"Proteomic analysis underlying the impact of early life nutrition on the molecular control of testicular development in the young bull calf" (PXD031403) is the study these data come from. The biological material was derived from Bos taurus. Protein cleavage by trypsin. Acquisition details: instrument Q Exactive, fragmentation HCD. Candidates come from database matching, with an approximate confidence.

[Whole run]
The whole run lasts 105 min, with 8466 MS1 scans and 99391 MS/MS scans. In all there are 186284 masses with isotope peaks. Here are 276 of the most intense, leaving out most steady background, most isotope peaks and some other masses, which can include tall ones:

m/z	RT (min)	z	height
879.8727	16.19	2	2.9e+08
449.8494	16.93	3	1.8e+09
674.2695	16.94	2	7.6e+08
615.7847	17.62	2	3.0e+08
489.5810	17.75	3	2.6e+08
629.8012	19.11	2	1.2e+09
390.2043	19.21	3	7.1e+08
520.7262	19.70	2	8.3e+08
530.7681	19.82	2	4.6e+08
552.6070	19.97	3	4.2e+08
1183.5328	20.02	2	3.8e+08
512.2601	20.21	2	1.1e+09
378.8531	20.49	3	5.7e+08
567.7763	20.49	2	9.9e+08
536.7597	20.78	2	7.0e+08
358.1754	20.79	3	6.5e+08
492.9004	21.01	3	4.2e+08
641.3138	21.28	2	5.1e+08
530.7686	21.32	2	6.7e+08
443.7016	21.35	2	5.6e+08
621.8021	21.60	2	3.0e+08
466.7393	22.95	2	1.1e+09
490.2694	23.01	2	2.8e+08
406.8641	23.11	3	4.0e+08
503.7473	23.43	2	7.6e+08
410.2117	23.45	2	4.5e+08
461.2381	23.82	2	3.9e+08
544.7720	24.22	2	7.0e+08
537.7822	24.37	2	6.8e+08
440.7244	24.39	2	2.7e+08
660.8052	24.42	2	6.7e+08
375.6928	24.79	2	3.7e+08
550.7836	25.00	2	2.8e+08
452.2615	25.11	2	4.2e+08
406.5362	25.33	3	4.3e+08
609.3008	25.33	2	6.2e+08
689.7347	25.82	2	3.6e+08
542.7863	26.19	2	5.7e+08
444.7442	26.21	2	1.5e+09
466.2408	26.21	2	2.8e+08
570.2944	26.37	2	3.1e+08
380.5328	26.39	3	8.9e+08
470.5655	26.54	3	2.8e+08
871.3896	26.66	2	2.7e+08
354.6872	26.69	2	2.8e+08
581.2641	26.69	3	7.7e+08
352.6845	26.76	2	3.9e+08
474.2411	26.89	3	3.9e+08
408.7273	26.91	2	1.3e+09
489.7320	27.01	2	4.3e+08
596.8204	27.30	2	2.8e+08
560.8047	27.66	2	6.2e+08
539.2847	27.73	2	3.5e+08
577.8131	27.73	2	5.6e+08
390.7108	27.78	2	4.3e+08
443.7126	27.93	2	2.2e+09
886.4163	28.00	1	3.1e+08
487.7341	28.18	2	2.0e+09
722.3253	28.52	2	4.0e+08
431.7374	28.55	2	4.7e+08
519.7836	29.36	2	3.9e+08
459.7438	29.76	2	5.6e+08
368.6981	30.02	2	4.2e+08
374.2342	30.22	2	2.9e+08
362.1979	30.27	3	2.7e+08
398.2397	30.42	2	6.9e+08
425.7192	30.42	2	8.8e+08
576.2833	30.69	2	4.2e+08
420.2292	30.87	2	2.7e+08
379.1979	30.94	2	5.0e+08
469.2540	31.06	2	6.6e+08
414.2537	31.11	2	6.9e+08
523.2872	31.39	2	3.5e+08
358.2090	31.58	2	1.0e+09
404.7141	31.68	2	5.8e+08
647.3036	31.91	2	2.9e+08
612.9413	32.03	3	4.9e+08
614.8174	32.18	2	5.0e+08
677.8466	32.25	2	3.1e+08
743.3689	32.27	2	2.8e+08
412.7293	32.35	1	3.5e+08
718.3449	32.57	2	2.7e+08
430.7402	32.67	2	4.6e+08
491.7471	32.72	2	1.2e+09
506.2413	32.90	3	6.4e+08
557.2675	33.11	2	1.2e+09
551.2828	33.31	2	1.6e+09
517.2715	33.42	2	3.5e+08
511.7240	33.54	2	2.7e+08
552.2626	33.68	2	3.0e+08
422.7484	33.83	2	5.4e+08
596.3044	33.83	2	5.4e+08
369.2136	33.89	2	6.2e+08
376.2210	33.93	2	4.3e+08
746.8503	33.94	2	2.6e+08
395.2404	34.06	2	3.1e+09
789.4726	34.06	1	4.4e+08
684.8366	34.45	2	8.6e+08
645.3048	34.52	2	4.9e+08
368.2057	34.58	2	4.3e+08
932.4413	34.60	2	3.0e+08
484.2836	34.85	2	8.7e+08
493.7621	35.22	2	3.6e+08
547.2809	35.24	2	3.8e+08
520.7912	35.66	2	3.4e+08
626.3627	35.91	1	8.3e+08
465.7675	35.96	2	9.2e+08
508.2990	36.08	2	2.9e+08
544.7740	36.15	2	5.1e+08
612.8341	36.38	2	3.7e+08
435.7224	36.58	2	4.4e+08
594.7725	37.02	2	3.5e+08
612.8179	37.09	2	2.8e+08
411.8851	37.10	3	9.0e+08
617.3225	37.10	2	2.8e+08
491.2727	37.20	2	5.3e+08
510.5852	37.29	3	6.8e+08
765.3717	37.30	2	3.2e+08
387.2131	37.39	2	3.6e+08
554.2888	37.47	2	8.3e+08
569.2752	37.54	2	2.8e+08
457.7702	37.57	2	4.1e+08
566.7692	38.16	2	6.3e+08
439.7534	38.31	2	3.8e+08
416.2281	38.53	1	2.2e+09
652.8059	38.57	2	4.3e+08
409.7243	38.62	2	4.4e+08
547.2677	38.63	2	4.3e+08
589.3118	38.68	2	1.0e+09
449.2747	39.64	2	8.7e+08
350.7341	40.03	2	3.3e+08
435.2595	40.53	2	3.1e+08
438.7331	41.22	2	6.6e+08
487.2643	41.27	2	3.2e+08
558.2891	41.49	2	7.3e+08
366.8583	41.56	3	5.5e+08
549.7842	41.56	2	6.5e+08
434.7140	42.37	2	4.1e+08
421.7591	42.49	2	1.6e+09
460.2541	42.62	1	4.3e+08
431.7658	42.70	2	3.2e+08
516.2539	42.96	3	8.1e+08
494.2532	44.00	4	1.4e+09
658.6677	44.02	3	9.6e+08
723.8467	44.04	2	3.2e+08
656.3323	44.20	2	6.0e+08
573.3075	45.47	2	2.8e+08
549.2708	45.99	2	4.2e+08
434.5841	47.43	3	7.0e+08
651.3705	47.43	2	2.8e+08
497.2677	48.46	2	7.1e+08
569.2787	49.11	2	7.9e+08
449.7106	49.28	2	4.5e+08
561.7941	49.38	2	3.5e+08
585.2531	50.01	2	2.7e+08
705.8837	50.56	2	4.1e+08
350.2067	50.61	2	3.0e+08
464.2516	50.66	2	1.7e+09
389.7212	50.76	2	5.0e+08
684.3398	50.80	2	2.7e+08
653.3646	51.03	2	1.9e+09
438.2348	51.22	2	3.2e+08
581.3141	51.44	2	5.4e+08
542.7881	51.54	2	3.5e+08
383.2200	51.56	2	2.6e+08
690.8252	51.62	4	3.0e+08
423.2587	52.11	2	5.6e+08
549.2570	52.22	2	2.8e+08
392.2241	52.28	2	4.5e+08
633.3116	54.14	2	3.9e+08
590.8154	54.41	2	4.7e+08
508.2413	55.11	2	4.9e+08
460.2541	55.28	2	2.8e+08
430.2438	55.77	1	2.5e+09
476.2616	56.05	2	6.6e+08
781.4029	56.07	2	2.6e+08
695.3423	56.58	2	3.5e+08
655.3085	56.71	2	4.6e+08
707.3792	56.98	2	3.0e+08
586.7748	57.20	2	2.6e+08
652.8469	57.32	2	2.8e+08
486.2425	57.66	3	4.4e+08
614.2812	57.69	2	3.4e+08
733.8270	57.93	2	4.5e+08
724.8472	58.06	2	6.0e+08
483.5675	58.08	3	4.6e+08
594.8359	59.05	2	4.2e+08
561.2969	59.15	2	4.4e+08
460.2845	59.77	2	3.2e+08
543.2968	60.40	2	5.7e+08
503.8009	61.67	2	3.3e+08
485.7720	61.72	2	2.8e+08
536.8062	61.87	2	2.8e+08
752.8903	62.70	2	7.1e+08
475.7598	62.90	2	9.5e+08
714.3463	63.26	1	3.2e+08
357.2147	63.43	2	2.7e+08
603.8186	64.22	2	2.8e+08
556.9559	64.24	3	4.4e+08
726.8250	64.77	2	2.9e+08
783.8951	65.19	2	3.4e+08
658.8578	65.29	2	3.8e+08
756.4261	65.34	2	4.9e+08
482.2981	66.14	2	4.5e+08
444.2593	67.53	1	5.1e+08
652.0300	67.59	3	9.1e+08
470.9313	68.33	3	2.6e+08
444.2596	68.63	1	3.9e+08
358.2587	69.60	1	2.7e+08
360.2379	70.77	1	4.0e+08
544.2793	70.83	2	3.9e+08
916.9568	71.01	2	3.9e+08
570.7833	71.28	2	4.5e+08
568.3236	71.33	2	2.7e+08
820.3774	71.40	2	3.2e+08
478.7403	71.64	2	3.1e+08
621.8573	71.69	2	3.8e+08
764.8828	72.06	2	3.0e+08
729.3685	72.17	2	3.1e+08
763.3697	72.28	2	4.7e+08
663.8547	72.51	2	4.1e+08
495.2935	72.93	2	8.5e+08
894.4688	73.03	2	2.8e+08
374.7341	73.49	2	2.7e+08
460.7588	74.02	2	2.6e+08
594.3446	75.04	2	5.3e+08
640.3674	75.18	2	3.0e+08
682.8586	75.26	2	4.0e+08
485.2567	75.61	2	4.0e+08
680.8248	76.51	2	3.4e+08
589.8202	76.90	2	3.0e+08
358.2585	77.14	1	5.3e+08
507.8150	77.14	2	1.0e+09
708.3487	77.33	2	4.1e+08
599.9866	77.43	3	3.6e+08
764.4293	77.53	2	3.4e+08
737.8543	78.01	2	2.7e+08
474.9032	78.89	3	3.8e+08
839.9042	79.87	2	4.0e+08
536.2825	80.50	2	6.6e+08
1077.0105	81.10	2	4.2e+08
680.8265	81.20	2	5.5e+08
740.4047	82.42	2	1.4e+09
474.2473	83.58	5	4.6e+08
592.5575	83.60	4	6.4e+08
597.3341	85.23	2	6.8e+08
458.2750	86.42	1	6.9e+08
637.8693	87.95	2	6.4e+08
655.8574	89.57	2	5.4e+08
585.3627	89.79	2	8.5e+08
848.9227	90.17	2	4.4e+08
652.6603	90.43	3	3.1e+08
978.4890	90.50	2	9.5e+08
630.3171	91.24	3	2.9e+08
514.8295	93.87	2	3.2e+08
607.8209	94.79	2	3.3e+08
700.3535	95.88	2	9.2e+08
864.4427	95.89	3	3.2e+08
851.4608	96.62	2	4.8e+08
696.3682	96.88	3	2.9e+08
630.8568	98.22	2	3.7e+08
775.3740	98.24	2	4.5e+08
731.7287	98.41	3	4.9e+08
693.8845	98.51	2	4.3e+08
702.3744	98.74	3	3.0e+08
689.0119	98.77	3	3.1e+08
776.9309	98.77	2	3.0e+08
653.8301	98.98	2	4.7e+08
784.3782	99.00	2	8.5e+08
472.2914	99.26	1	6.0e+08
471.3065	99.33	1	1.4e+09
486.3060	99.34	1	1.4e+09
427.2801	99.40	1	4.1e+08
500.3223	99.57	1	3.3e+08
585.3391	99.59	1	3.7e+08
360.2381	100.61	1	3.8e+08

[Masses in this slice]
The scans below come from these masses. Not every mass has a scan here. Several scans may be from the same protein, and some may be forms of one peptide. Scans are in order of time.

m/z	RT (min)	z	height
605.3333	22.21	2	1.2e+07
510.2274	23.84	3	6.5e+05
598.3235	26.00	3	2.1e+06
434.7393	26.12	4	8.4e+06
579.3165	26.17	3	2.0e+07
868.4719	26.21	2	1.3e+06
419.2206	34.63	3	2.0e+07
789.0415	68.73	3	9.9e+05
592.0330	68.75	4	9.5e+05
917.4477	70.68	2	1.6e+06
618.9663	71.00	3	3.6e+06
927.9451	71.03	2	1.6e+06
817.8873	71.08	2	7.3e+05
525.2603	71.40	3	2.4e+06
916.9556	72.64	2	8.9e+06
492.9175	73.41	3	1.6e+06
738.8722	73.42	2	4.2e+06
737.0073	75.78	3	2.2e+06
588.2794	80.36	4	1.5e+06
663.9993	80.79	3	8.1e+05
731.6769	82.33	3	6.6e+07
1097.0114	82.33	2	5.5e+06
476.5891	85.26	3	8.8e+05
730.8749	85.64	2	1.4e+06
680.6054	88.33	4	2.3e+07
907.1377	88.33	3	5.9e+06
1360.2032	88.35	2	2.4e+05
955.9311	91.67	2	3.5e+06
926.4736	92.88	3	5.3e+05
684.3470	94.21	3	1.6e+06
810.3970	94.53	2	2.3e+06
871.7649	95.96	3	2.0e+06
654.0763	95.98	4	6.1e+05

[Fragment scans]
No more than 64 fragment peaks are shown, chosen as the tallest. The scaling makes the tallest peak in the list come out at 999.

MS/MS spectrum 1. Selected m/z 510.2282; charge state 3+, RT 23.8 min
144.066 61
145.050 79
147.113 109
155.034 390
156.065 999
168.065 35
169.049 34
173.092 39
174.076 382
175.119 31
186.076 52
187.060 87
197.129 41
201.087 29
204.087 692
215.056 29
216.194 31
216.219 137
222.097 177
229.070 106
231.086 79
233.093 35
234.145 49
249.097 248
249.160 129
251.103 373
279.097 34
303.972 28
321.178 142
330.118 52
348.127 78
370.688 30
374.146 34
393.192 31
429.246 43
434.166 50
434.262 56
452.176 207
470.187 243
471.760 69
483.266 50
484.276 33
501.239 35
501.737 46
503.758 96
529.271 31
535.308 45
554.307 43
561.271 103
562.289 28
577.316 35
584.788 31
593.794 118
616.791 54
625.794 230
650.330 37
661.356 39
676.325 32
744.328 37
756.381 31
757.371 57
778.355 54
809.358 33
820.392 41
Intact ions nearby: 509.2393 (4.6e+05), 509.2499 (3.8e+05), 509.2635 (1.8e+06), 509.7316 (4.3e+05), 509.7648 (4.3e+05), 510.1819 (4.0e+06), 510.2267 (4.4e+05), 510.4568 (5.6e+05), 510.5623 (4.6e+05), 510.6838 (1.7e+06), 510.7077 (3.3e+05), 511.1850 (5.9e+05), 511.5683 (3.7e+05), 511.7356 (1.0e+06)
Annotated peaks:
y1	147.113
a2	251.103
b2	279.097
y8-CH4SO++	471.760
y8++	503.758
y9-CH4SO++	529.271
y9++	561.271
y10-CH4SO++	593.794
y10-H2O++	616.791
y10++	625.794
Likeliest peptide: DYEDLRDDM[+15.9949]RGK
Estimated probability: 0.90
Protein: Laminin subunit gamma-1 (LAMC1, F1MD77)

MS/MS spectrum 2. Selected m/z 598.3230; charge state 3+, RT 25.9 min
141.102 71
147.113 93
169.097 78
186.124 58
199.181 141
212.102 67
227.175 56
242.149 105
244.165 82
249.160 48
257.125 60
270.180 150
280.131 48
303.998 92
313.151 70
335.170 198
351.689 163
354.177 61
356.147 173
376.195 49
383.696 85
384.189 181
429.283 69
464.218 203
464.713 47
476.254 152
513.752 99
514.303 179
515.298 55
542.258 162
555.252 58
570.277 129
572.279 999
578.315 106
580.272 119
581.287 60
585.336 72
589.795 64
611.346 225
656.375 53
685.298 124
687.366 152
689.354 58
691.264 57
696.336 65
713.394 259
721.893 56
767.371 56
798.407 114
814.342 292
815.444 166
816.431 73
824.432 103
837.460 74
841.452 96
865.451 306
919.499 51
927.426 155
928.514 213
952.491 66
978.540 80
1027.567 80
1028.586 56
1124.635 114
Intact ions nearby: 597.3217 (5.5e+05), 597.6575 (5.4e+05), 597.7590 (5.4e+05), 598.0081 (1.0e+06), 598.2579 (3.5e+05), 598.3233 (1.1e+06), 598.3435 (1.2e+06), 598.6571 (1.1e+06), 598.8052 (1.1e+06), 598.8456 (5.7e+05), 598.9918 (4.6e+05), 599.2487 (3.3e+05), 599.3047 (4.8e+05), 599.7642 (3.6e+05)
Annotated peaks:
y1	147.113
y2	244.165
int(TNP)	313.151
b6++	335.170
b7++	383.696
int(ATNP)	384.189
y3	429.283
b5-NH3	555.252
b5	572.279
y10++	611.346
y5	687.366
y6-NH3	798.407
a8	837.460
b8	865.451
y7	928.514
b9	978.540
y8	1027.567
y9	1124.635
Likeliest peptide: REATNPPVIQEEK[+57.0215]PK
Estimated probability: 0.75
Protein: Protein disulfide-isomerase A3 (PDIA3, P38657), if the peptide is right

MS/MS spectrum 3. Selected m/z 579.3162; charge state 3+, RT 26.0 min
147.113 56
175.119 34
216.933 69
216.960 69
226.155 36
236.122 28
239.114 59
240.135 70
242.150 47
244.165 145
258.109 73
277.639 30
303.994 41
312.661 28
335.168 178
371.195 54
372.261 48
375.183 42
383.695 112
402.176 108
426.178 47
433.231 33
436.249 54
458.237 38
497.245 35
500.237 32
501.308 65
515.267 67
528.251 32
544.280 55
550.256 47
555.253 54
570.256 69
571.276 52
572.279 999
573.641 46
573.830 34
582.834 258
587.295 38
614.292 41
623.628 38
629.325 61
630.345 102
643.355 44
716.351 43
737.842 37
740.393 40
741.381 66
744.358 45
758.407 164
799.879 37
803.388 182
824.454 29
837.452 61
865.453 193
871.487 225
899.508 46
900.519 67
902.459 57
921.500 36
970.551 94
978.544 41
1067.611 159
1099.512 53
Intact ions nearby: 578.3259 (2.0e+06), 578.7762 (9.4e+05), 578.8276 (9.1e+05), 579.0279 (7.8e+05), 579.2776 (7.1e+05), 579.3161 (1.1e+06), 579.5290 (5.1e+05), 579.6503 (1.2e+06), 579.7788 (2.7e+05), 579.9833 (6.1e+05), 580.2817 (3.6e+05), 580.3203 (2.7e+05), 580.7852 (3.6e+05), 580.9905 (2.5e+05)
Annotated peaks:
y1	147.113
y2-H2O	226.155
y4-H2O++	242.150
y2	244.165
int(QE)	258.109
b5-H2O++	277.639
b6++	335.168
y6-NH3++	371.195
y3	372.261
b7-NH3++	375.183
b7++	383.695
b8++	433.231
y7++	436.249
b4	458.237
int(IQEE)	500.237
y4	501.308
a5	544.280
b5-NH3	555.253
b5	572.279
parent-NH3+++	573.641
y10-H2O++	573.830
y10++	582.834
y5	630.345
y6-H2O	740.393
y6-NH3	741.381
y6	758.407
a8	837.452
b8	865.453
y7	871.487
y8	970.551
b9	978.544
y9	1067.611
Likeliest peptide: REATNPPVIQEEKPK
Estimated probability: 0.99
Protein: Protein disulfide-isomerase A3 (PDIA3, P38657)

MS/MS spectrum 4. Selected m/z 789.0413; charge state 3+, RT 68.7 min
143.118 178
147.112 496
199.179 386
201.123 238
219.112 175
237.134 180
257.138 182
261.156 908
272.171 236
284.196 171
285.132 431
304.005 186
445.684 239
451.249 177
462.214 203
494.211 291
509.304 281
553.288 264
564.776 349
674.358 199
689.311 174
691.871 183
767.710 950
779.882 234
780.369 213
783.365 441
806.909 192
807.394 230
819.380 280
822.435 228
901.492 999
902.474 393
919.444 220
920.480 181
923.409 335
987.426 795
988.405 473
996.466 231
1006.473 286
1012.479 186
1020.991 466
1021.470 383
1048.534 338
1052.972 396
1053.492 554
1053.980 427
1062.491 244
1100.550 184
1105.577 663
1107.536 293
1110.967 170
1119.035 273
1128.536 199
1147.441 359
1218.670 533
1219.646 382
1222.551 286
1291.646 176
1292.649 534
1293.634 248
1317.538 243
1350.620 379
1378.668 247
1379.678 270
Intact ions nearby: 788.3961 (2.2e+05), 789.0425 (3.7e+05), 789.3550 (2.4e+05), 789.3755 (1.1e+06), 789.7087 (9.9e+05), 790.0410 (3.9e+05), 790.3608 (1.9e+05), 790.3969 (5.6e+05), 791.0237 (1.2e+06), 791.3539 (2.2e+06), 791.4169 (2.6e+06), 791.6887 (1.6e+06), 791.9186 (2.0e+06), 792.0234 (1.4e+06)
Annotated peaks:
y1	147.112
y2	261.156
y7++	445.684
b7++	451.249
y8-CH4SO++	462.214
y8++	494.211
b9++	553.288
b5	674.358
y6-CH4SO	689.311
parent-CH4SO+++	767.710
parent-NH3+++	783.365
b13++	806.909
b7	901.492
y8	987.426
b17++	1052.972
b9	1105.577
y9	1147.441
b10	1218.670
y11	1317.538
b11	1378.668
b11 isotope	1379.678
Likeliest peptide: RFIQENIFGIC[+57.0215]PHM[+15.9949]TEDNK
Estimated probability: 0.99
Protein: Protein disulfide-isomerase A3 (PDIA3, P38657)

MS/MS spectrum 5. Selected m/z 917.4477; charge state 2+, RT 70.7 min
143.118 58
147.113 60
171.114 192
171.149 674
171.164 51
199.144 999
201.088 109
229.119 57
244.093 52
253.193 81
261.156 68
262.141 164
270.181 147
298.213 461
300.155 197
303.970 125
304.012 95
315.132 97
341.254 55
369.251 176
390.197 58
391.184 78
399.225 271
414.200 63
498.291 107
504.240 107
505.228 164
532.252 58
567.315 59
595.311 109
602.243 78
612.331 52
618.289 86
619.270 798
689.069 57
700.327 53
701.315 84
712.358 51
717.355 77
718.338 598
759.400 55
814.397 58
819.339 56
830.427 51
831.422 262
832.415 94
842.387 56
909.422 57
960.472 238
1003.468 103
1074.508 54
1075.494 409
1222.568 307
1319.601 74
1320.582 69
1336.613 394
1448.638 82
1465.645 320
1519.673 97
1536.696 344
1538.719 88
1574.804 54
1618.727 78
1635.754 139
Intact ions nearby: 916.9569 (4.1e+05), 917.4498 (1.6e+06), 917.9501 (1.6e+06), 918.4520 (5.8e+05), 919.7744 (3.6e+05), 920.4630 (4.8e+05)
Annotated peaks:
int(VA-CO)	143.118
y1	147.113
int(VA)	171.114
a2	171.149
b2	199.144
int(AE)	201.088
int(EN)	244.093
y2	262.141
int(VVA)	270.181
b3	298.213
int(VAE)	300.155
int(AEN)	315.132
a4	341.254
b4	369.251
y3	391.184
int(VVAE)	399.225
int(VAEN)	414.200
b5	498.291
y4	505.228
b6-NH3	595.311
y5-NH3	602.243
b6	612.331
y5	619.270
y6-H2O	700.327
y6-NH3	701.315
y6	718.338
b7	759.400
y7-NH3	814.397
y7	831.422
y8	960.472
b9	1003.468
y9	1075.494
y10	1222.568
y11	1336.613
y12-NH3	1448.638
y12	1465.645
y13-NH3	1519.673
y13	1536.696
y14-NH3	1618.727
y14	1635.754
Likeliest peptide: VVVAENFDEIVNNEN[+0.9840]K
Estimated probability: 0.80
Could also be: VVVAENFDEIVNN[+0.9840]ENK, probability 0.15
Too few site-determining ions to place the modification firmly.
Protein: Protein disulfide-isomerase A3 (PDIA3, P38657)

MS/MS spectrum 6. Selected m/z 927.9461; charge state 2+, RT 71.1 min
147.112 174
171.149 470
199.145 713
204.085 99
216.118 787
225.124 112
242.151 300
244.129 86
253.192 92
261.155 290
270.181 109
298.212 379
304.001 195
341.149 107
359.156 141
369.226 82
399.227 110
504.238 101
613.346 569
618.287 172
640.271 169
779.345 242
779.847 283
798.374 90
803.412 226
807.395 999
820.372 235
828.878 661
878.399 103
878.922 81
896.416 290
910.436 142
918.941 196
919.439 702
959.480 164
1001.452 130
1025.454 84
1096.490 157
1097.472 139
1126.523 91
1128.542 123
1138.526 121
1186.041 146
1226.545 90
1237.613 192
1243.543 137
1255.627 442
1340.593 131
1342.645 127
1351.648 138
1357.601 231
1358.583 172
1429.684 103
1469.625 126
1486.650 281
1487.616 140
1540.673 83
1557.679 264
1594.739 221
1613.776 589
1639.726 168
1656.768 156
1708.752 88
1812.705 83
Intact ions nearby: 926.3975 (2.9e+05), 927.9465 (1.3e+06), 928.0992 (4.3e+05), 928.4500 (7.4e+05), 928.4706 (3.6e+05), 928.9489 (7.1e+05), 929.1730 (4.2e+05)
Annotated peaks:
y1	147.112
a2	171.149
b2	199.145
y2-NH3	244.129
y2	261.155
int(VVA)	270.181
b3	298.212
int(VVAE)	399.227
y4	504.238
y5	618.287
y13++	779.345
y13++ isotope	779.847
y14-NH3++	820.372
y14++	828.878
y15++	878.399
b8	896.416
parent-H2O++	918.941
parent-NH3++	919.439
y8	959.480
b9	1025.454
y9	1096.490
b10	1138.526
y10-NH3	1226.545
b11	1237.613
y10	1243.543
y11-NH3	1340.593
b12	1351.648
y11	1357.601
y12-NH3	1469.625
y12	1486.650
y13-NH3	1540.673
y13	1557.679
b14	1594.739
y14-NH3	1639.726
y14	1656.768
Likeliest peptide: VVVAENFDEIVNNENK, carrying a sodium ion in place of a proton (+21.982 Da) at an undetermined site
Estimated probability: 0.90
Protein: Protein disulfide-isomerase A3 (PDIA3, P38657)

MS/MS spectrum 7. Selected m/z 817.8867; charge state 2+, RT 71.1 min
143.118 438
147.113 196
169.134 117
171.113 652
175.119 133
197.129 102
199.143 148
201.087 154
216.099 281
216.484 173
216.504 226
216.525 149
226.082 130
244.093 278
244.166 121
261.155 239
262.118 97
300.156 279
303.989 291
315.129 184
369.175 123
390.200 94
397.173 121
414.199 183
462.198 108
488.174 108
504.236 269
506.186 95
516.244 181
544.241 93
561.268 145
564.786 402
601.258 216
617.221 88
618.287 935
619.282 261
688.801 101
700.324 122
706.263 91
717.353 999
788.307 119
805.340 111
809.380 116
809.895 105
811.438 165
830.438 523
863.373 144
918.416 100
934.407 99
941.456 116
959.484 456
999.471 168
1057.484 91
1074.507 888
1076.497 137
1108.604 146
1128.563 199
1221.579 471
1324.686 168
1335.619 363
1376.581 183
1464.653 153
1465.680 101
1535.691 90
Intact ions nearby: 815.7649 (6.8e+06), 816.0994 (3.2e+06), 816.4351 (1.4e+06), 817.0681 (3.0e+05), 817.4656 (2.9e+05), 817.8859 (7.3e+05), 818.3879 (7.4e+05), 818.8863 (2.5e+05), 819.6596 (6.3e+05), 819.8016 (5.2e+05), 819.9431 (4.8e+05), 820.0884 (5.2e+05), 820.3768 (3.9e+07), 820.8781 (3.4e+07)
Compared with scan 6, the neutral mass is about 220.12 Da lighter. Shared peaks include that scan's y1, y2, y4, y5 and y8. Shifted by that mass: scan 6's b9 to 805.340 (b7 here), b10 to 918.416 (b8 here).
Annotated peaks:
a2	143.118
y1	147.113
b2	171.113
int(AE)	201.087
int(EN-CO)	216.099
int(EN-H2O)	226.082
int(EN)	244.093
y2	261.155
int(NF)	262.118
b3	300.156
int(AEN)	315.129
y3	390.200
b4-NH3	397.173
b4	414.199
int(AENF)	462.198
y4	504.236
int(ENFD)	506.186
b5-NH3	544.241
b5	561.268
y5-NH3	601.258
y5	618.287
y6-NH3	700.324
y6	717.353
b7-NH3	788.307
b7	805.340
parent-NH3++	809.380
y7	830.438
b8	918.416
y8-H2O	941.456
y8	959.484
b9-H2O	999.471
y9-NH3	1057.484
y9	1074.507
y10	1221.579
y11	1335.619
y12	1464.653
y13	1535.691
Likeliest peptide: VAENFDEIVNNENK
Estimated probability: 0.99
Protein: Protein disulfide-isomerase A3 (PDIA3, P38657)

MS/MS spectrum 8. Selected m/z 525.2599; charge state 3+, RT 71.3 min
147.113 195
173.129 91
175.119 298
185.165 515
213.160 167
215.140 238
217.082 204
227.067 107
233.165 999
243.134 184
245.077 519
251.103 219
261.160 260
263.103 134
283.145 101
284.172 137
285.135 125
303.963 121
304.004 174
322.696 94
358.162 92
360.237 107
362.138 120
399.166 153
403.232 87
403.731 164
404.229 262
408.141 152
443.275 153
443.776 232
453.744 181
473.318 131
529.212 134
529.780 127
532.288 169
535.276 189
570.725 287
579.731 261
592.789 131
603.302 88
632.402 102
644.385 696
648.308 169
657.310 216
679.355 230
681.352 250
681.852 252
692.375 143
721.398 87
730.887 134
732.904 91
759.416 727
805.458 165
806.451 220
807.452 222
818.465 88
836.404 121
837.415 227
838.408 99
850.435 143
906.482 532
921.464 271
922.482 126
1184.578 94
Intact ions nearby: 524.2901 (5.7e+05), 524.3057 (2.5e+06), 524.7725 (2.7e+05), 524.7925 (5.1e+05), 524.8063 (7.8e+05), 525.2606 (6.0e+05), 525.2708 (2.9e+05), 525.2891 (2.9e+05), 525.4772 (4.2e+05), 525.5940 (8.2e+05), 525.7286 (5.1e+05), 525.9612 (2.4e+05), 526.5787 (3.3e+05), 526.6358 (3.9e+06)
Annotated peaks:
y1	175.119
a2	233.165
b2	261.160
y5++	322.696
int(LED)	358.162
y2	360.237
int(EDY)	408.141
y7++	453.744
y3	473.318
y8++	535.276
y9++	592.789
y5	644.385
y10-H2O++	648.308
y10++	657.310
y6	759.416
y7	906.482
y9	1184.578
Likeliest peptide: FLEDYFDGNLK[+57.0215]R
Estimated probability: 0.90
Protein: Protein disulfide-isomerase A3 (PDIA3, P38657)

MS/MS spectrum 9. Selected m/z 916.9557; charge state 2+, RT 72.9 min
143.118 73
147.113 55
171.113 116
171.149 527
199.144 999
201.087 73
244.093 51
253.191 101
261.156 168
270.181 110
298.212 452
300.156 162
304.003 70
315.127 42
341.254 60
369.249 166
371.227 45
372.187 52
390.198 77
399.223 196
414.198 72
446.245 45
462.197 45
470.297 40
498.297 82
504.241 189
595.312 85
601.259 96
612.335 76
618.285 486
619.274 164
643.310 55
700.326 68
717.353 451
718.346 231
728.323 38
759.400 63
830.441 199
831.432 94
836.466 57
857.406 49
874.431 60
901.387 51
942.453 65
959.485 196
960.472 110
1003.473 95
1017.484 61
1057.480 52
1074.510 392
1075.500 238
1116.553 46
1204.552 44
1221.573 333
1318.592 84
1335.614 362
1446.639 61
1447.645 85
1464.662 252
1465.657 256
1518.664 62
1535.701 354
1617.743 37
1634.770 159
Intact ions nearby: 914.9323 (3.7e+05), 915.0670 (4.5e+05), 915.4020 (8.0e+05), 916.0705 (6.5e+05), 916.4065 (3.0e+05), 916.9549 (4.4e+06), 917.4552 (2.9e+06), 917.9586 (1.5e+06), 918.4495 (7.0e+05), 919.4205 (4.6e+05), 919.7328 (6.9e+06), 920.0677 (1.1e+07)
Relative to scan 6, this peptide measures about 21.98 Da lighter. The peaks in common include scan 6's b2, b3, y1, y2, y4, y5 and y8. Moved by the same mass: that scan's b8 to 874.431, b9 to 1003.473, b10 to 1116.553, y9 to 1074.510, y10 to 1221.573.
Annotated peaks:
int(VA-CO)	143.118
y1	147.113
int(VA)	171.113
a2	171.149
b2	199.144
int(AE)	201.087
int(EN)	244.093
y2	261.156
int(VVA)	270.181
b3	298.212
int(VAE)	300.156
a4	341.254
b4	369.249
y3-H2O	372.187
y3	390.198
int(VVAE)	399.223
int(VAEN)	414.198
int(AENF)	462.197
a5	470.297
b5	498.297
y4	504.241
b6-NH3	595.312
y5-NH3	601.259
b6	612.335
y5	618.285
y6-NH3	700.326
y6	717.353
b7	759.400
y7	830.441
b8-NH3	857.406
b8	874.431
y8-NH3	942.453
y8	959.485
b9	1003.473
y9-NH3	1057.480
y9	1074.510
b10	1116.553
y10-NH3	1204.552
y10	1221.573
y11-NH3	1318.592
y11	1335.614
y12-H2O	1446.639
y12-NH3	1447.645
y12	1464.662
y12 isotope	1465.657
y13-NH3	1518.664
y13	1535.701
y14-NH3	1617.743
y14	1634.770
Likeliest peptide: VVVAENFDEIVNNENK
Estimated probability: 0.99
Protein: Protein disulfide-isomerase A3 (PDIA3, P38657)

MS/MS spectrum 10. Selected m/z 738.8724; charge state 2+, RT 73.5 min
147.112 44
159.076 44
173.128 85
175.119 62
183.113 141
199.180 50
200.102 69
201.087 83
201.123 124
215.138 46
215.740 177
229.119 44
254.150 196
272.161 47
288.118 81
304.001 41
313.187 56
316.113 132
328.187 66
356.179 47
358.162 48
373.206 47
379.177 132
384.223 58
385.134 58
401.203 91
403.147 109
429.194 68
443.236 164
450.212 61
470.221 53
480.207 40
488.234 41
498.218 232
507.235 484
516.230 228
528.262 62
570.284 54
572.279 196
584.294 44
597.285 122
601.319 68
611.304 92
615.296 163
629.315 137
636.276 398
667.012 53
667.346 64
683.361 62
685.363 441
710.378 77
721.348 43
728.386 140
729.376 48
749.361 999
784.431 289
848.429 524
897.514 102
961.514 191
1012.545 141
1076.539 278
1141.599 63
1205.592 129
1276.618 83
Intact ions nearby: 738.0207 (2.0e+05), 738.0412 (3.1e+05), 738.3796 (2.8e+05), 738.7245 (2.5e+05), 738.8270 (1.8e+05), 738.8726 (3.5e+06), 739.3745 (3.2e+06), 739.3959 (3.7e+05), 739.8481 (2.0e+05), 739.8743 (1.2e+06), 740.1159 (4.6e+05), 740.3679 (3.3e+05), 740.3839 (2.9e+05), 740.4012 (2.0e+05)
Annotated peaks:
int(SA)	159.076
a2	173.128
y1	175.119
b2-H2O	183.113
int(AE)	201.087
b2	201.123
int(DL)	229.119
b3-H2O	254.150
b3	272.161
int(SAE)	288.118
int(AED)	316.113
int(DLV)	328.187
int(EDL)	358.162
a4	373.206
y3	379.177
b4	401.203
int(SAED)	403.147
y5-CH4SO	443.236
y4	450.212
a5	488.234
b5-H2O	498.218
y5	507.235
b5	516.230
y6-CH4SO	572.279
a6	601.319
b6-H2O	611.304
b6	629.315
y6	636.276
y7-CH4SO	685.363
b7-H2O	710.378
b7	728.386
y7	749.361
y8-CH4SO	784.431
y8	848.429
y9-CH4SO	897.514
y9	961.514
y10-CH4SO	1012.545
y10	1076.539
y11	1205.592
y12	1276.618
Likeliest peptide: LSAEDLVLEGAGM[+15.9949]R
Estimated probability: 0.99
Protein: Laminin subunit gamma-1 (LAMC1, F1MD77)

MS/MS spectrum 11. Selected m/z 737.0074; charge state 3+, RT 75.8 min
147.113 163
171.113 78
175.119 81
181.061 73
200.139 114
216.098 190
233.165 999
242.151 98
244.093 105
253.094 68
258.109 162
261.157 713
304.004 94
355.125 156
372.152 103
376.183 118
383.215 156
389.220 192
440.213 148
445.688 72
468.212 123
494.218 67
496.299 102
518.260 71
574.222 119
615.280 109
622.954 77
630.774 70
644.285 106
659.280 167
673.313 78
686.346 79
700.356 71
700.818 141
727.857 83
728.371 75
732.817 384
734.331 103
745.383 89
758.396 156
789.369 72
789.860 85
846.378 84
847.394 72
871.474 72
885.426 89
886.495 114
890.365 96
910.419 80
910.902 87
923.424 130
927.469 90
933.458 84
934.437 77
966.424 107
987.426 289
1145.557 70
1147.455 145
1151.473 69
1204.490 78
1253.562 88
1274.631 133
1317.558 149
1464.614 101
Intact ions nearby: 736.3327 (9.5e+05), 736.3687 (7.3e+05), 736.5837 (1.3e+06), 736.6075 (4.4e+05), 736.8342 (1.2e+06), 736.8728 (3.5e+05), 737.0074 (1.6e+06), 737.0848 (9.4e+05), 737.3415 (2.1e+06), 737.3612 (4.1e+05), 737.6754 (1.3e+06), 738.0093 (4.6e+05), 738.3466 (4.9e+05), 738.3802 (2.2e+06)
Against scan 4, the neutral mass is about 156.10 Da lighter. The peaks in common include that scan's y1, y7++, y8, y8++, y9 and y11. Moved by the same mass: scan 4's b5 to 518.260 (b4 here), b7 to 745.383 (b6 here).
Annotated peaks:
y1	147.113
int(GI)	171.113
int(EN-CO)	216.098
a2	233.165
int(IQ)	242.151
int(EN)	244.093
int(QE)	258.109
b2	261.157
int(QEN)	372.152
y3	376.183
b3	389.220
y7++	445.688
y8++	494.218
b4	518.260
y9++	574.222
b5-NH3	615.280
y10++	630.774
y11++	659.280
y12-CH4SO++	700.818
b6-NH3	728.371
y12++	732.817
b6	745.383
y13++	789.369
y14++	846.378
y7	890.365
y15++	910.902
y8-CH4SO	923.424
b16-NH3++	966.424
y8	987.426
y9	1147.455
y11-CH4SO	1253.562
y11	1317.558
y12	1464.614
Likeliest peptide: FIQENIFGIC[+57.0215]PHM[+15.9949]TEDNK
Estimated probability: 0.99
Protein: Protein disulfide-isomerase A3 (PDIA3, P38657)

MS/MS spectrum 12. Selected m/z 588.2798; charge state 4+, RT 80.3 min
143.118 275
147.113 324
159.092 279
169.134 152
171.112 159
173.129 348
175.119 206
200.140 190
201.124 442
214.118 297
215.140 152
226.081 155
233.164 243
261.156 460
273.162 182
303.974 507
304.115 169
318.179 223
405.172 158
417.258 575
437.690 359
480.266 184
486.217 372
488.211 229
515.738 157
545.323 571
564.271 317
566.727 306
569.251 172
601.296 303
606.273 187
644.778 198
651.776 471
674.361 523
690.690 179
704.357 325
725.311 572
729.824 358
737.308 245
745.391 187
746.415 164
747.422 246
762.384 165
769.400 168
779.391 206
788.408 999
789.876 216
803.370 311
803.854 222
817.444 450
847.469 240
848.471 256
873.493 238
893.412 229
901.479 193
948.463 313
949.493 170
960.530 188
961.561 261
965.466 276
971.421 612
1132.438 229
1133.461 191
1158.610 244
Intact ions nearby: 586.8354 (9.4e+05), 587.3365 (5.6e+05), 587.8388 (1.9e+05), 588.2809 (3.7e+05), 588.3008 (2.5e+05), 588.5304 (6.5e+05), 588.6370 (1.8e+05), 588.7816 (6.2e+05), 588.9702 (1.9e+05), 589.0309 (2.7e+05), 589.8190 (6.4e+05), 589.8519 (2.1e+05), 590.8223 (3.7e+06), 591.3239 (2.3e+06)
Annotated peaks: none made
Likeliest peptide: no peptide assigned

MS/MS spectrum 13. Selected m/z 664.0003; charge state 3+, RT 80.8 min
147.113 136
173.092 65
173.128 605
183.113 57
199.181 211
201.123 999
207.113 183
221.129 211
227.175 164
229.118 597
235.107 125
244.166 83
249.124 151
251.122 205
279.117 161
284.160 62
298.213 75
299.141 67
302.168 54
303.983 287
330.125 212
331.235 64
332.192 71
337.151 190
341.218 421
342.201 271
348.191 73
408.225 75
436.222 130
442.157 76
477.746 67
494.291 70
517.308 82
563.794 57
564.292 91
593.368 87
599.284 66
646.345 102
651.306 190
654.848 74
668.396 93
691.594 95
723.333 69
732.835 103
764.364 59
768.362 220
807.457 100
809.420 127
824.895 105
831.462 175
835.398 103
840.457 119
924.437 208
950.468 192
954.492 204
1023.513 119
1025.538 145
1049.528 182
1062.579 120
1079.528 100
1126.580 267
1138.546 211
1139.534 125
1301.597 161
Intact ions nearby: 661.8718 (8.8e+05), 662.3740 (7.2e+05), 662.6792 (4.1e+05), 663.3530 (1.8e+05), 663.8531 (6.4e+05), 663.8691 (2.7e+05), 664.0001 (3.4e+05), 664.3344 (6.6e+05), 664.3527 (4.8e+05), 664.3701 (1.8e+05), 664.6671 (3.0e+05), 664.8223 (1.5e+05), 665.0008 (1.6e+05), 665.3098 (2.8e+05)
Annotated peaks:
y1	147.113
a2	201.123
b2	229.118
int(LIA)	298.213
y3	332.192
b3	342.201
int(IAY)	348.191
int(YYD)	442.157
y4	517.308
y5	646.345
y10++	651.306
y11++	732.835
y12++	768.362
y6	809.420
y13++	824.895
y7	924.437
y8	1023.513
y9	1138.546
y10	1301.597
Likeliest peptide: DLLIAYYDVDYEK[+57.0215]NAK
Estimated probability: 0.90
Protein: Protein disulfide-isomerase A3 (PDIA3, P38657)

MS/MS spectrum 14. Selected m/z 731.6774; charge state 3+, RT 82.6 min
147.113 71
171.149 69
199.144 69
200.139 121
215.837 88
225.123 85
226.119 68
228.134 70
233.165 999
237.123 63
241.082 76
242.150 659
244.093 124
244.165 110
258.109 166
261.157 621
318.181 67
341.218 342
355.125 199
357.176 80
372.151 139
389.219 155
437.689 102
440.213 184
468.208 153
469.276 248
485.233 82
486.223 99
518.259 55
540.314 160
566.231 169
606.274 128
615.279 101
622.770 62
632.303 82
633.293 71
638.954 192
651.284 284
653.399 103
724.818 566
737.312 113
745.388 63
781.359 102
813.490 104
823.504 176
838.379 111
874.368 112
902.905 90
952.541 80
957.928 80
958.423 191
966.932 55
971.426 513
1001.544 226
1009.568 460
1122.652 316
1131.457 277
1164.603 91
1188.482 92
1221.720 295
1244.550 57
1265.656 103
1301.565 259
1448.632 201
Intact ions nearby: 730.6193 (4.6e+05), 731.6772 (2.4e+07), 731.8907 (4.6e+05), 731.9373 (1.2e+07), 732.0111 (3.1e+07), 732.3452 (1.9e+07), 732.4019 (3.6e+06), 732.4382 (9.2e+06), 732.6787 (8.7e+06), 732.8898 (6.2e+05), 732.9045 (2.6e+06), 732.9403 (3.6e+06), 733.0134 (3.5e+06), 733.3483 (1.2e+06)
Compared with scan 11, this peptide measures about 15.99 Da lighter. Recurring here: scan 11's b2, b3, b4, b6 and y1. Shifted by that mass, divided by the ion's charge: scan 11's y7 to 874.368, y7++ to 437.689, y8 to 971.426, y9 to 1131.457, y9++ to 566.231.
Annotated peaks:
y1	147.113
int(NI-CO)	200.139
int(NI)	228.134
a2	233.165
int(EN)	244.093
int(QE)	258.109
b2	261.157
int(IFG)	318.181
int(ENI)	357.176
int(QEN)	372.151
b3	389.219
y7++	437.689
int(IQEN)	485.233
b4	518.259
y9++	566.231
y5	606.274
b5-NH3	615.279
y10++	622.770
b5	632.303
y11++	651.284
y12++	724.818
y6	737.312
b6	745.388
y13++	781.359
y14++	838.379
y7	874.368
y15++	902.905
b16-H2O++	957.928
b16-NH3++	958.423
b16++	966.932
y8	971.426
y9	1131.457
y10	1244.550
y11	1301.565
y12	1448.632
Likeliest peptide: FIQENIFGIC[+57.0215]PHMTEDNK
Estimated probability: 0.99
Protein: Protein disulfide-isomerase A3 (PDIA3, P38657)
Apparently also in the isolation window: LQVLGEGLLAPQPK (2+), giving b2 242.150, y2 244.165, b3 341.218, y4 469.276, y5 540.314, y6 653.399, y8 823.504, y9 952.541, y10 1009.568, y11 1122.652, y12 1221.720

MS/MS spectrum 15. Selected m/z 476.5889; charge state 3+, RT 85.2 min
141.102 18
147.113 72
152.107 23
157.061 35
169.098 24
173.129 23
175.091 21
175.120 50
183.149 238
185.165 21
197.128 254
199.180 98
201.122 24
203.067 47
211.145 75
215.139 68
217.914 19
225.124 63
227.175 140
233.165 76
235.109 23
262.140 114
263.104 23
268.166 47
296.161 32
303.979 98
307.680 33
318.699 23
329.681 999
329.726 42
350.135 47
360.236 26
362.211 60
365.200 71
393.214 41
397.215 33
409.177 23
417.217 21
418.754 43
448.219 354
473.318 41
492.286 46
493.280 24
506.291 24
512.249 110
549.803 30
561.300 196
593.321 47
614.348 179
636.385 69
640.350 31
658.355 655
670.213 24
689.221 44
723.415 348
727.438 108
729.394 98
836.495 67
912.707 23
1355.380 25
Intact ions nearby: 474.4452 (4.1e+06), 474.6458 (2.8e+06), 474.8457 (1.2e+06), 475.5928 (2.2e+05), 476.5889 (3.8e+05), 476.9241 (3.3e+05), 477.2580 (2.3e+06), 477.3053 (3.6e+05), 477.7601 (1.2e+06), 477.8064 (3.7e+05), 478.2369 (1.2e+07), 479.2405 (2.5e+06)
Annotated peaks:
y1	175.120
a2	215.139
b2-H2O	225.124
y4++	318.699
y2	360.236
y5++	362.211
y6++	418.754
y3	473.318
y7++	492.286
y8++	549.803
y9++	593.321
y4	636.385
y5	723.415
y6	836.495
Likeliest peptide: ELSDFISYLK[+57.0215]R
Estimated probability: 0.90
Protein: Protein disulfide-isomerase A3 (PDIA3, P38657)

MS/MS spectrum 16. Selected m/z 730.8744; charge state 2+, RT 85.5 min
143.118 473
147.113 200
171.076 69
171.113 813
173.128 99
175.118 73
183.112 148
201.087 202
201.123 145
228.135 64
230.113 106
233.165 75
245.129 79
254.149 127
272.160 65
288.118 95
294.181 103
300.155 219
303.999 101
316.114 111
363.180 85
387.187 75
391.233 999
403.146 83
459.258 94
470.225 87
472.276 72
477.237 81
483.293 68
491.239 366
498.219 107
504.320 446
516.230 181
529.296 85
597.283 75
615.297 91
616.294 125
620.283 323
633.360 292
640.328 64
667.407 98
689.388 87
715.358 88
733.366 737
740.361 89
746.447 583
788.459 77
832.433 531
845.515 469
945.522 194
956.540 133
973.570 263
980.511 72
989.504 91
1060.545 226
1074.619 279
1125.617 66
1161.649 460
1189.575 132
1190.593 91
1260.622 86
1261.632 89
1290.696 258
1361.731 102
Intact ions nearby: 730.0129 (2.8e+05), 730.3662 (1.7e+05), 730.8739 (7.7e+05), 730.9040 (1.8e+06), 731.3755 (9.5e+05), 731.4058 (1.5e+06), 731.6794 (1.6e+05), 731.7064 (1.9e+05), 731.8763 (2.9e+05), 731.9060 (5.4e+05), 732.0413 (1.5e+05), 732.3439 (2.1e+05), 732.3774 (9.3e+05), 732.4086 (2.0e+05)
Relative to scan 10, the neutral mass is about 16.00 Da lighter. The peaks in common include that scan's b2, b3, b5 and y1. Shifted by that mass: scan 10's y3 to 363.180, y5 to 491.239, y6 to 620.283, y7 to 733.366, y8 to 832.433.
Annotated peaks:
a2	173.128
y1	175.118
b2-H2O	183.112
b2	201.123
b3-H2O	254.149
b3	272.160
int(SAE)	288.118
int(AED)	316.114
y3	363.180
int(SAED)	403.146
y5	491.239
b5-H2O	498.219
b5	516.230
y6	620.283
y7-H2O	715.358
y7	733.366
y8	832.433
y9	945.522
y10	1060.545
y12	1260.622
y12 isotope	1261.632
Likeliest peptide: LSAEDLVLEGAGMR
Estimated probability: 0.99
Protein: Laminin subunit gamma-1 (LAMC1, F1MD77)
Apparently also in the isolation window: VAESTQVLELPFK (2+), giving y1 147.113, b2 171.113, y2 294.181, b3 300.155, b4 387.187, y3 391.233, y4 504.320, b6 616.294, y5 633.360, y6 746.447, y7 845.515, y8 973.570, y9 1074.619, y10 1161.649, y11 1290.696, y12 1361.731

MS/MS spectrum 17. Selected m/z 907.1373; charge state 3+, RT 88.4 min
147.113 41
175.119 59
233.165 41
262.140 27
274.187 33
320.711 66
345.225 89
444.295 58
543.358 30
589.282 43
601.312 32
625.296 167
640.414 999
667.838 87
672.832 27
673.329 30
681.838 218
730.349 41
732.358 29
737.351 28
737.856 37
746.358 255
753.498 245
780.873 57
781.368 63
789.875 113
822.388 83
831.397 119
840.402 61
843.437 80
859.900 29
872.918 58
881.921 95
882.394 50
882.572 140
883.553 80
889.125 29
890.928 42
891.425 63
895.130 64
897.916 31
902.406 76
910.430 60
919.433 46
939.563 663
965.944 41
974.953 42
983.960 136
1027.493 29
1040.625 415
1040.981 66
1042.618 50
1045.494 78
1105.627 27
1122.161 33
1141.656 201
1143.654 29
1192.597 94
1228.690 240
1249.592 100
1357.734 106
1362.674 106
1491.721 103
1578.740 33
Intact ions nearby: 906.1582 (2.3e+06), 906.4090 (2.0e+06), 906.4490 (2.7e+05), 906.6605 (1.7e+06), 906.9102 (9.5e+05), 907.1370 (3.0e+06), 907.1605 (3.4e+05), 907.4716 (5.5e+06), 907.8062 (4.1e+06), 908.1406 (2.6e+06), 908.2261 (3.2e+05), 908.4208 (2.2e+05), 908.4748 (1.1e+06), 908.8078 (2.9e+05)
Annotated peaks:
y1	175.119
y2	274.187
y6++	320.711
y3	345.225
y4	444.295
y5	543.358
b5	601.312
b11++	625.296
y6	640.414
b12-H2O++	672.832
b12-NH3++	673.329
b12++	681.838
b6	730.349
b13-H2O++	737.351
b13-H2O++ isotope	737.856
b13++	746.358
y7	753.498
b14-H2O++	780.873
b14-NH3++	781.368
b14++	789.875
b15-H2O++	831.397
b15++	840.402
b7	843.437
b16-H2O++	881.921
b16++	890.928
b16++ isotope	891.425
b17-H2O++	910.430
b17++	919.433
y9	939.563
b18-H2O++	974.953
b18++	983.960
b9-H2O	1027.493
b9	1045.494
y11	1141.656
y12	1228.690
b11	1249.592
y13	1357.734
b12	1362.674
b13	1491.721
b14	1578.740
Likeliest peptide: KTFSHELSDFGLESTTGEIPVVAVR
Estimated probability: 0.99
Protein: Protein disulfide-isomerase A3 (PDIA3, P38657)

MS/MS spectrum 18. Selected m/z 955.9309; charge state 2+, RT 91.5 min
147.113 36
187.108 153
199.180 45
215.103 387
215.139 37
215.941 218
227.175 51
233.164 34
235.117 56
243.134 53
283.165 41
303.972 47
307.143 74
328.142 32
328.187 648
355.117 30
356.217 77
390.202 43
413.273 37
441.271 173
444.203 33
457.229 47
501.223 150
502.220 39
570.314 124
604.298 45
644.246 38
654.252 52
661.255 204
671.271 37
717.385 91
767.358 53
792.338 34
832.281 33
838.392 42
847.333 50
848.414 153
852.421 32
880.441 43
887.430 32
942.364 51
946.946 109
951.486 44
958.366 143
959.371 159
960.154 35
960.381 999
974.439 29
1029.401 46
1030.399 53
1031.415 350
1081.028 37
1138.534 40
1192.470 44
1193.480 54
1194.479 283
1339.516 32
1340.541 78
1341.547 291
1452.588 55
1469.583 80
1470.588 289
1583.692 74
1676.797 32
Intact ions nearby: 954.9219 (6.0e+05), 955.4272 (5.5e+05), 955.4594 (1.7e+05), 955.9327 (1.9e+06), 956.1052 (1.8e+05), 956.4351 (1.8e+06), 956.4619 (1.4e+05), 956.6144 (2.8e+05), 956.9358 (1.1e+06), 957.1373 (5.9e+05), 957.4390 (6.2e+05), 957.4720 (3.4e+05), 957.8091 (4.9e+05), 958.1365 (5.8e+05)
Annotated peaks:
y1	147.113
a2	187.108
int(LI-CO)	199.180
b2	215.103
int(IE-CO)	215.139
int(LI)	227.175
int(IE)	243.134
y2	307.143
b3	328.187
int(C[+57.0215]GH)	355.117
int(LIE)	356.217
int(IEF)	390.202
a4	413.273
b4	441.271
y3	444.203
y4	501.223
b5	570.314
y5	661.255
y10++	671.271
b6	717.385
y12++	792.338
y6	847.333
b7	880.441
b8	951.486
y7	960.381
y8	1031.415
y9	1194.479
y10	1341.547
y11-H2O	1452.588
y11	1470.588
y12	1583.692
Likeliest peptide: DVLIEFYAP[+15.9949]WC[+57.0215]GHC[+57.0215]K
Estimated probability: 0.90
Protein: Protein disulfide-isomerase A3 (PDIA3, P38657) (or a close relative)

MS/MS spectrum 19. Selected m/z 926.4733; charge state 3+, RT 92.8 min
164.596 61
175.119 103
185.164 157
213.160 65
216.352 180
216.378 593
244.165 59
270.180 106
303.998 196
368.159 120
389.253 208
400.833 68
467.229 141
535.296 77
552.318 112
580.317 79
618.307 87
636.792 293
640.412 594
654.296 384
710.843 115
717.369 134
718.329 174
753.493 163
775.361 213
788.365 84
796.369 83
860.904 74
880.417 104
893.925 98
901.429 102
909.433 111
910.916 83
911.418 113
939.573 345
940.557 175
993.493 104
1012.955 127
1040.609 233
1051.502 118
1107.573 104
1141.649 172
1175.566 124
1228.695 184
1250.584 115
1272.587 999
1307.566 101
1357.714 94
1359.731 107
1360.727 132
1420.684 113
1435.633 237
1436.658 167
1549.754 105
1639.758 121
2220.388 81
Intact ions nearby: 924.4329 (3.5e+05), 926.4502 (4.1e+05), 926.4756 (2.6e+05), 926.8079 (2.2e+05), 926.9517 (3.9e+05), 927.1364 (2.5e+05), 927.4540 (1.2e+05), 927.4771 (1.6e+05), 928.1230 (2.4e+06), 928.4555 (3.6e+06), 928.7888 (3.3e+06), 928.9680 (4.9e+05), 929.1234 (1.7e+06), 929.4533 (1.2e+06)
Compared with scan 17, this peptide measures about 58.01 Da heavier. Recurring here: that scan's y1, y6, y7, y9, y11, y12 and y13. Shifted by that mass, divided by the ion's charge: that scan's b6 to 788.365, b7 to 901.429, b11++ to 654.296, b12 to 1420.684, b12++ to 710.843.
Annotated peaks:
y1	175.119
int(VVA)	270.180
y6	640.412
b11++	654.296
b12++	710.843
y7	753.493
b13++	775.361
b6	788.365
b15-NH3++	860.904
b7	901.429
b16-H2O++	910.916
b16-NH3++	911.418
y9	939.573
b18++	1012.955
y10	1040.609
y11	1141.649
y12	1228.695
b10	1250.584
b11	1307.566
y13	1357.714
b12	1420.684
Likeliest peptide: K[+58.0055]TFSHELSDFGLESTTGEIPVVAVR
Estimated probability: 0.70
Protein: Protein disulfide-isomerase A3 (PDIA3, P38657), if the peptide is right

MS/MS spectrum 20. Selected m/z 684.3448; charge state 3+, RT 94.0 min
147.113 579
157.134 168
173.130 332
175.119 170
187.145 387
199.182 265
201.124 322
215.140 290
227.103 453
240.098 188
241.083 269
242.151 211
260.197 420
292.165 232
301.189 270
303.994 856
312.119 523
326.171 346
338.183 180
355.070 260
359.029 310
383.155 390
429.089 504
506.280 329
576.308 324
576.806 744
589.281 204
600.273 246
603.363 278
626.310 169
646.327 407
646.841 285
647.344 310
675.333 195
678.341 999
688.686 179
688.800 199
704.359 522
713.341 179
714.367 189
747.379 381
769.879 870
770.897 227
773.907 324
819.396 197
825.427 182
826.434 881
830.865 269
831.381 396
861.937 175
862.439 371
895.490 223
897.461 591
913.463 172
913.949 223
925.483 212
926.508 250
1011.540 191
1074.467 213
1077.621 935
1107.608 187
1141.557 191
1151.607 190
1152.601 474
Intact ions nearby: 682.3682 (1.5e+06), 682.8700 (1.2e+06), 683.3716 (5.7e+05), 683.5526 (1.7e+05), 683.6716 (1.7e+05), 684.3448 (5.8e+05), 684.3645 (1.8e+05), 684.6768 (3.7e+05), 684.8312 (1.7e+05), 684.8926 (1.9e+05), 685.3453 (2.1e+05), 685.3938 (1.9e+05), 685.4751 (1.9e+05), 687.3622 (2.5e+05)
Annotated peaks:
y1	147.113
y3++	187.145
b2-H2O	240.098
b2-NH3	241.083
y2	260.197
b3-NH3	312.119
b4-NH3	383.155
y10++	646.841
y10++ isotope	647.344
parent-H2O+++	678.341
y11++	704.359
y12++	769.879
y13++	826.434
b14-H2O++	830.865
y14++	861.937
y15++	897.461
Likeliest peptide: QEAAIMDYNRDIEEILK
Estimated probability: 0.99
Protein: Laminin subunit gamma-1 (LAMC1, F1MD77)

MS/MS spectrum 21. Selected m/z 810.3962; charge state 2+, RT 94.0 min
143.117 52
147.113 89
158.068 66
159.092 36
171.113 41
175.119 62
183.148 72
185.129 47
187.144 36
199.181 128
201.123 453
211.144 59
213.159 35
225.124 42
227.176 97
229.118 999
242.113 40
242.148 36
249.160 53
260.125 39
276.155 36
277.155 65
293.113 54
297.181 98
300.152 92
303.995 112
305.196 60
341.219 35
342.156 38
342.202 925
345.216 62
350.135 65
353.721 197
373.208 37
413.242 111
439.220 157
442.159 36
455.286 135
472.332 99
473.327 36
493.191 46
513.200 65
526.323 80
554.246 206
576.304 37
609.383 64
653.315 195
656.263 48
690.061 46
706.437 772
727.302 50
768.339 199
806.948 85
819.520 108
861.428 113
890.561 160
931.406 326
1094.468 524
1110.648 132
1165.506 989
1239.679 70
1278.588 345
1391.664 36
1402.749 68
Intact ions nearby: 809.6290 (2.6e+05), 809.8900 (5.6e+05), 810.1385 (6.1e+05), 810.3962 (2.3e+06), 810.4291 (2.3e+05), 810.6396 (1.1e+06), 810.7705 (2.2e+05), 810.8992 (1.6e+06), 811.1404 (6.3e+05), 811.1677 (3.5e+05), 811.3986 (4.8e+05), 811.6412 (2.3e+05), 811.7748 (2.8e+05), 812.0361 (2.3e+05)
Relative to scan 13, this peptide measures about 370.20 Da lighter. Recurring here: that scan's b2, b3 and y1. Shifted by that mass: that scan's y6 to 439.220 (y3 here), y7 to 554.246 (y4 here), y8 to 653.315 (y5 here), y9 to 768.339 (y6 here), y10 to 931.406 (y7 here).
Annotated peaks:
y1	147.113
int(IA)	185.129
int(LL-CO)	199.181
a2	201.123
int(LL)	227.176
b2	229.118
y2	276.155
int(YE)	293.113
b3	342.202
y3	439.220
int(YYD)	442.159
b4	455.286
int(YDVD)	493.191
int(AYYD)	513.200
b5	526.323
y4	554.246
y5	653.315
y6	768.339
y7	931.406
y8	1094.468
y9	1165.506
y10	1278.588
y11	1391.664
Likeliest peptide: DLLIAYYDVDYEK
Estimated probability: 0.99
Protein: Protein disulfide-isomerase A3 (PDIA3, P38657)

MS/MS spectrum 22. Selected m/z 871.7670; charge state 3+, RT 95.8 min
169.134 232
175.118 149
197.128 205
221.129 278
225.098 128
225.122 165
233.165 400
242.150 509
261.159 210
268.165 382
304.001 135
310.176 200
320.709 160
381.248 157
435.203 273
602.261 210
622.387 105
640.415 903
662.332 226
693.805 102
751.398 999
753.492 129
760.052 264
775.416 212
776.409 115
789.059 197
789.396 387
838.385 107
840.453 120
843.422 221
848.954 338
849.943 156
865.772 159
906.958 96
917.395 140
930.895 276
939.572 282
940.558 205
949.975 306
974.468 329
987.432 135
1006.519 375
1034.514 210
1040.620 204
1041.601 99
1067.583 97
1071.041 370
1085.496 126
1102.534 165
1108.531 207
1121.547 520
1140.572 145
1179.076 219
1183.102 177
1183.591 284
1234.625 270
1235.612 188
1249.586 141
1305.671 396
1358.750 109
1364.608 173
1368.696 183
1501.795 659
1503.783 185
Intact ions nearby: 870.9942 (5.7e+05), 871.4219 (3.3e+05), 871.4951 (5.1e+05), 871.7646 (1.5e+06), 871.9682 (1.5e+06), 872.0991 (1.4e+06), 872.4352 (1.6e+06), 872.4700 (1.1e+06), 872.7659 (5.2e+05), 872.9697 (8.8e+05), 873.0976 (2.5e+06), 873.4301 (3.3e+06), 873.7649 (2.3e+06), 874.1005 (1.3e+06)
Relative to scan 17, the neutral mass is about 106.11 Da lighter. The peaks in common include scan 17's y1, y6, y6++, y7 and y9. Shifted by that mass, divided by the ion's charge: scan 17's b18++ to 930.895 (b17++ here).
Annotated peaks:
y1	175.118
a2	221.129
y6++	320.709
b5	602.261
y6	640.415
y7	753.492
y21+++	760.052
y15++	775.416
y22+++	789.059
y22+++ isotope	789.396
y16++	848.954
parent-H2O+++	865.772
b8	917.395
b17++	930.895
y9	939.572
y18++	949.975
b18++	987.432
y19++	1006.519
y10	1040.620
y20++	1071.041
b20++	1085.496
y22++	1183.102
Likeliest peptide: TFSHELSDFGLESTTGEIPVVAVR with a sodium ion in place of a proton (+21.982 Da) (unlocalised)
Estimated probability: 0.90
Protein: Protein disulfide-isomerase A3 (PDIA3, P38657)

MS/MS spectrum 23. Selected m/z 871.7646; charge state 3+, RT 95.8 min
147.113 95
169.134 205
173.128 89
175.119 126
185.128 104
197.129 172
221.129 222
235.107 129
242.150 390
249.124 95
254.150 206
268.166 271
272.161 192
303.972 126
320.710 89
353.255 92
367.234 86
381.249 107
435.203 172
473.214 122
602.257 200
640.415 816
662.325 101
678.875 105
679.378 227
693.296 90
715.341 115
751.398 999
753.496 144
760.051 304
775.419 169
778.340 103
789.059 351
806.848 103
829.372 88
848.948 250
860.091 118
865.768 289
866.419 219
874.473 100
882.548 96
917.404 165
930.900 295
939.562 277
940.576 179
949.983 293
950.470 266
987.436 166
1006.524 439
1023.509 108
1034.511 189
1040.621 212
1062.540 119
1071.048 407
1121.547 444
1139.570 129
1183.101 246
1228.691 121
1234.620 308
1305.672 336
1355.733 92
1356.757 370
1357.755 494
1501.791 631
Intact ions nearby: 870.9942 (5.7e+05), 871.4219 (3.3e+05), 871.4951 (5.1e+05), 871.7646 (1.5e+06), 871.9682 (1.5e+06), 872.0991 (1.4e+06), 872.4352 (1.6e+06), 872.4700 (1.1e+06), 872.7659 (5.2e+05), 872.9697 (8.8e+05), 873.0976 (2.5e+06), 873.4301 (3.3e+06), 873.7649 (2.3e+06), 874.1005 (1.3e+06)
Annotated peaks: none made
Likeliest peptide: no confident match

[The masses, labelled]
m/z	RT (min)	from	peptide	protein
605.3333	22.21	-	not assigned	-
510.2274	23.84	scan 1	DYEDLRDDM[+15.9949]RGK	LAMC1
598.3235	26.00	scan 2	REATNPPVIQEEK[+57.0215]PK (uncertain)	PDIA3, if the peptide is right
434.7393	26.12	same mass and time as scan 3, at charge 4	REATNPPVIQEEKPK	PDIA3
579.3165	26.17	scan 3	REATNPPVIQEEKPK	PDIA3
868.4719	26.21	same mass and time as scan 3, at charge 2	REATNPPVIQEEKPK	PDIA3
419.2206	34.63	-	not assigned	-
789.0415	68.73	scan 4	RFIQENIFGIC[+57.0215]PHM[+15.9949]TEDNK	PDIA3
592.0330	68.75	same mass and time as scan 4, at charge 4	RFIQENIFGIC[+57.0215]PHM[+15.9949]TEDNK	PDIA3
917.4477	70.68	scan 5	VVVAENFDEIVNNEN[+0.9840]K (site uncertain)	PDIA3
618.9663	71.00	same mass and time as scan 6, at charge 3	VVVAENFDEIVNNENK with a sodium ion in place of a proton (+21.982 Da) (unlocalised)	PDIA3
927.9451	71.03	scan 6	VVVAENFDEIVNNENK plus a sodium ion in place of a proton (+21.982 Da), site not determined	PDIA3
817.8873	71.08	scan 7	VAENFDEIVNNENK	PDIA3
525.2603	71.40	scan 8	FLEDYFDGNLK[+57.0215]R	PDIA3
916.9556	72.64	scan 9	VVVAENFDEIVNNENK	PDIA3
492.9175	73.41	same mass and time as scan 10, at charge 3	LSAEDLVLEGAGM[+15.9949]R	LAMC1
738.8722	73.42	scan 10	LSAEDLVLEGAGM[+15.9949]R	LAMC1
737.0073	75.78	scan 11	FIQENIFGIC[+57.0215]PHM[+15.9949]TEDNK	PDIA3
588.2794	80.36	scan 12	not assigned	-
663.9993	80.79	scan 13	DLLIAYYDVDYEK[+57.0215]NAK	PDIA3
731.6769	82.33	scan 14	FIQENIFGIC[+57.0215]PHMTEDNK	PDIA3
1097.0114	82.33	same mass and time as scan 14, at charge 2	FIQENIFGIC[+57.0215]PHMTEDNK	PDIA3
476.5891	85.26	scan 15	ELSDFISYLK[+57.0215]R	PDIA3
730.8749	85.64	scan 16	LSAEDLVLEGAGMR	LAMC1
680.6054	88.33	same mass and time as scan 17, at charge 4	KTFSHELSDFGLESTTGEIPVVAVR	PDIA3
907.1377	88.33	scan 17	KTFSHELSDFGLESTTGEIPVVAVR	PDIA3
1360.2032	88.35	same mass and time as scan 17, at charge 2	KTFSHELSDFGLESTTGEIPVVAVR	PDIA3
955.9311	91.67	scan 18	DVLIEFYAP[+15.9949]WC[+57.0215]GHC[+57.0215]K	PDIA3 (or a close relative)
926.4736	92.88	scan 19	K[+58.0055]TFSHELSDFGLESTTGEIPVVAVR (uncertain)	PDIA3, if the peptide is right
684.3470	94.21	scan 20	QEAAIMDYNRDIEEILK	LAMC1
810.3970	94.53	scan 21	DLLIAYYDVDYEK	PDIA3
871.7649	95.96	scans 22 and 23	TFSHELSDFGLESTTGEIPVVAVR with a sodium ion in place of a proton (+21.982 Da); the site is not settled	PDIA3
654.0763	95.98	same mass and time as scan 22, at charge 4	TFSHELSDFGLESTTGEIPVVAVR + a sodium ion in place of a proton (+21.982 Da) (site open)	PDIA3

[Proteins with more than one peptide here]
- Scans 1, 10, 16 and 20: 3 peptides of Laminin subunit gamma-1 (LAMC1, F1MD77). These scans cover residues 589-602, 1305-1316 and 1567-1583 of its 1608 residues.
- Scans 3, 4, 5, 6, 7, 8, 9, 11, 13, 14, 15, 17, 18, 21 and 22: 12 peptides of Protein disulfide-isomerase A3 (PDIA3, P38657). These scans cover residues 234-252, 259-274, 305-329, 352-363, 380-410 and 472-496 of its 505 residues. 1 of the peptides could also come from a close relative. Scans 2 and 19 may belong here too.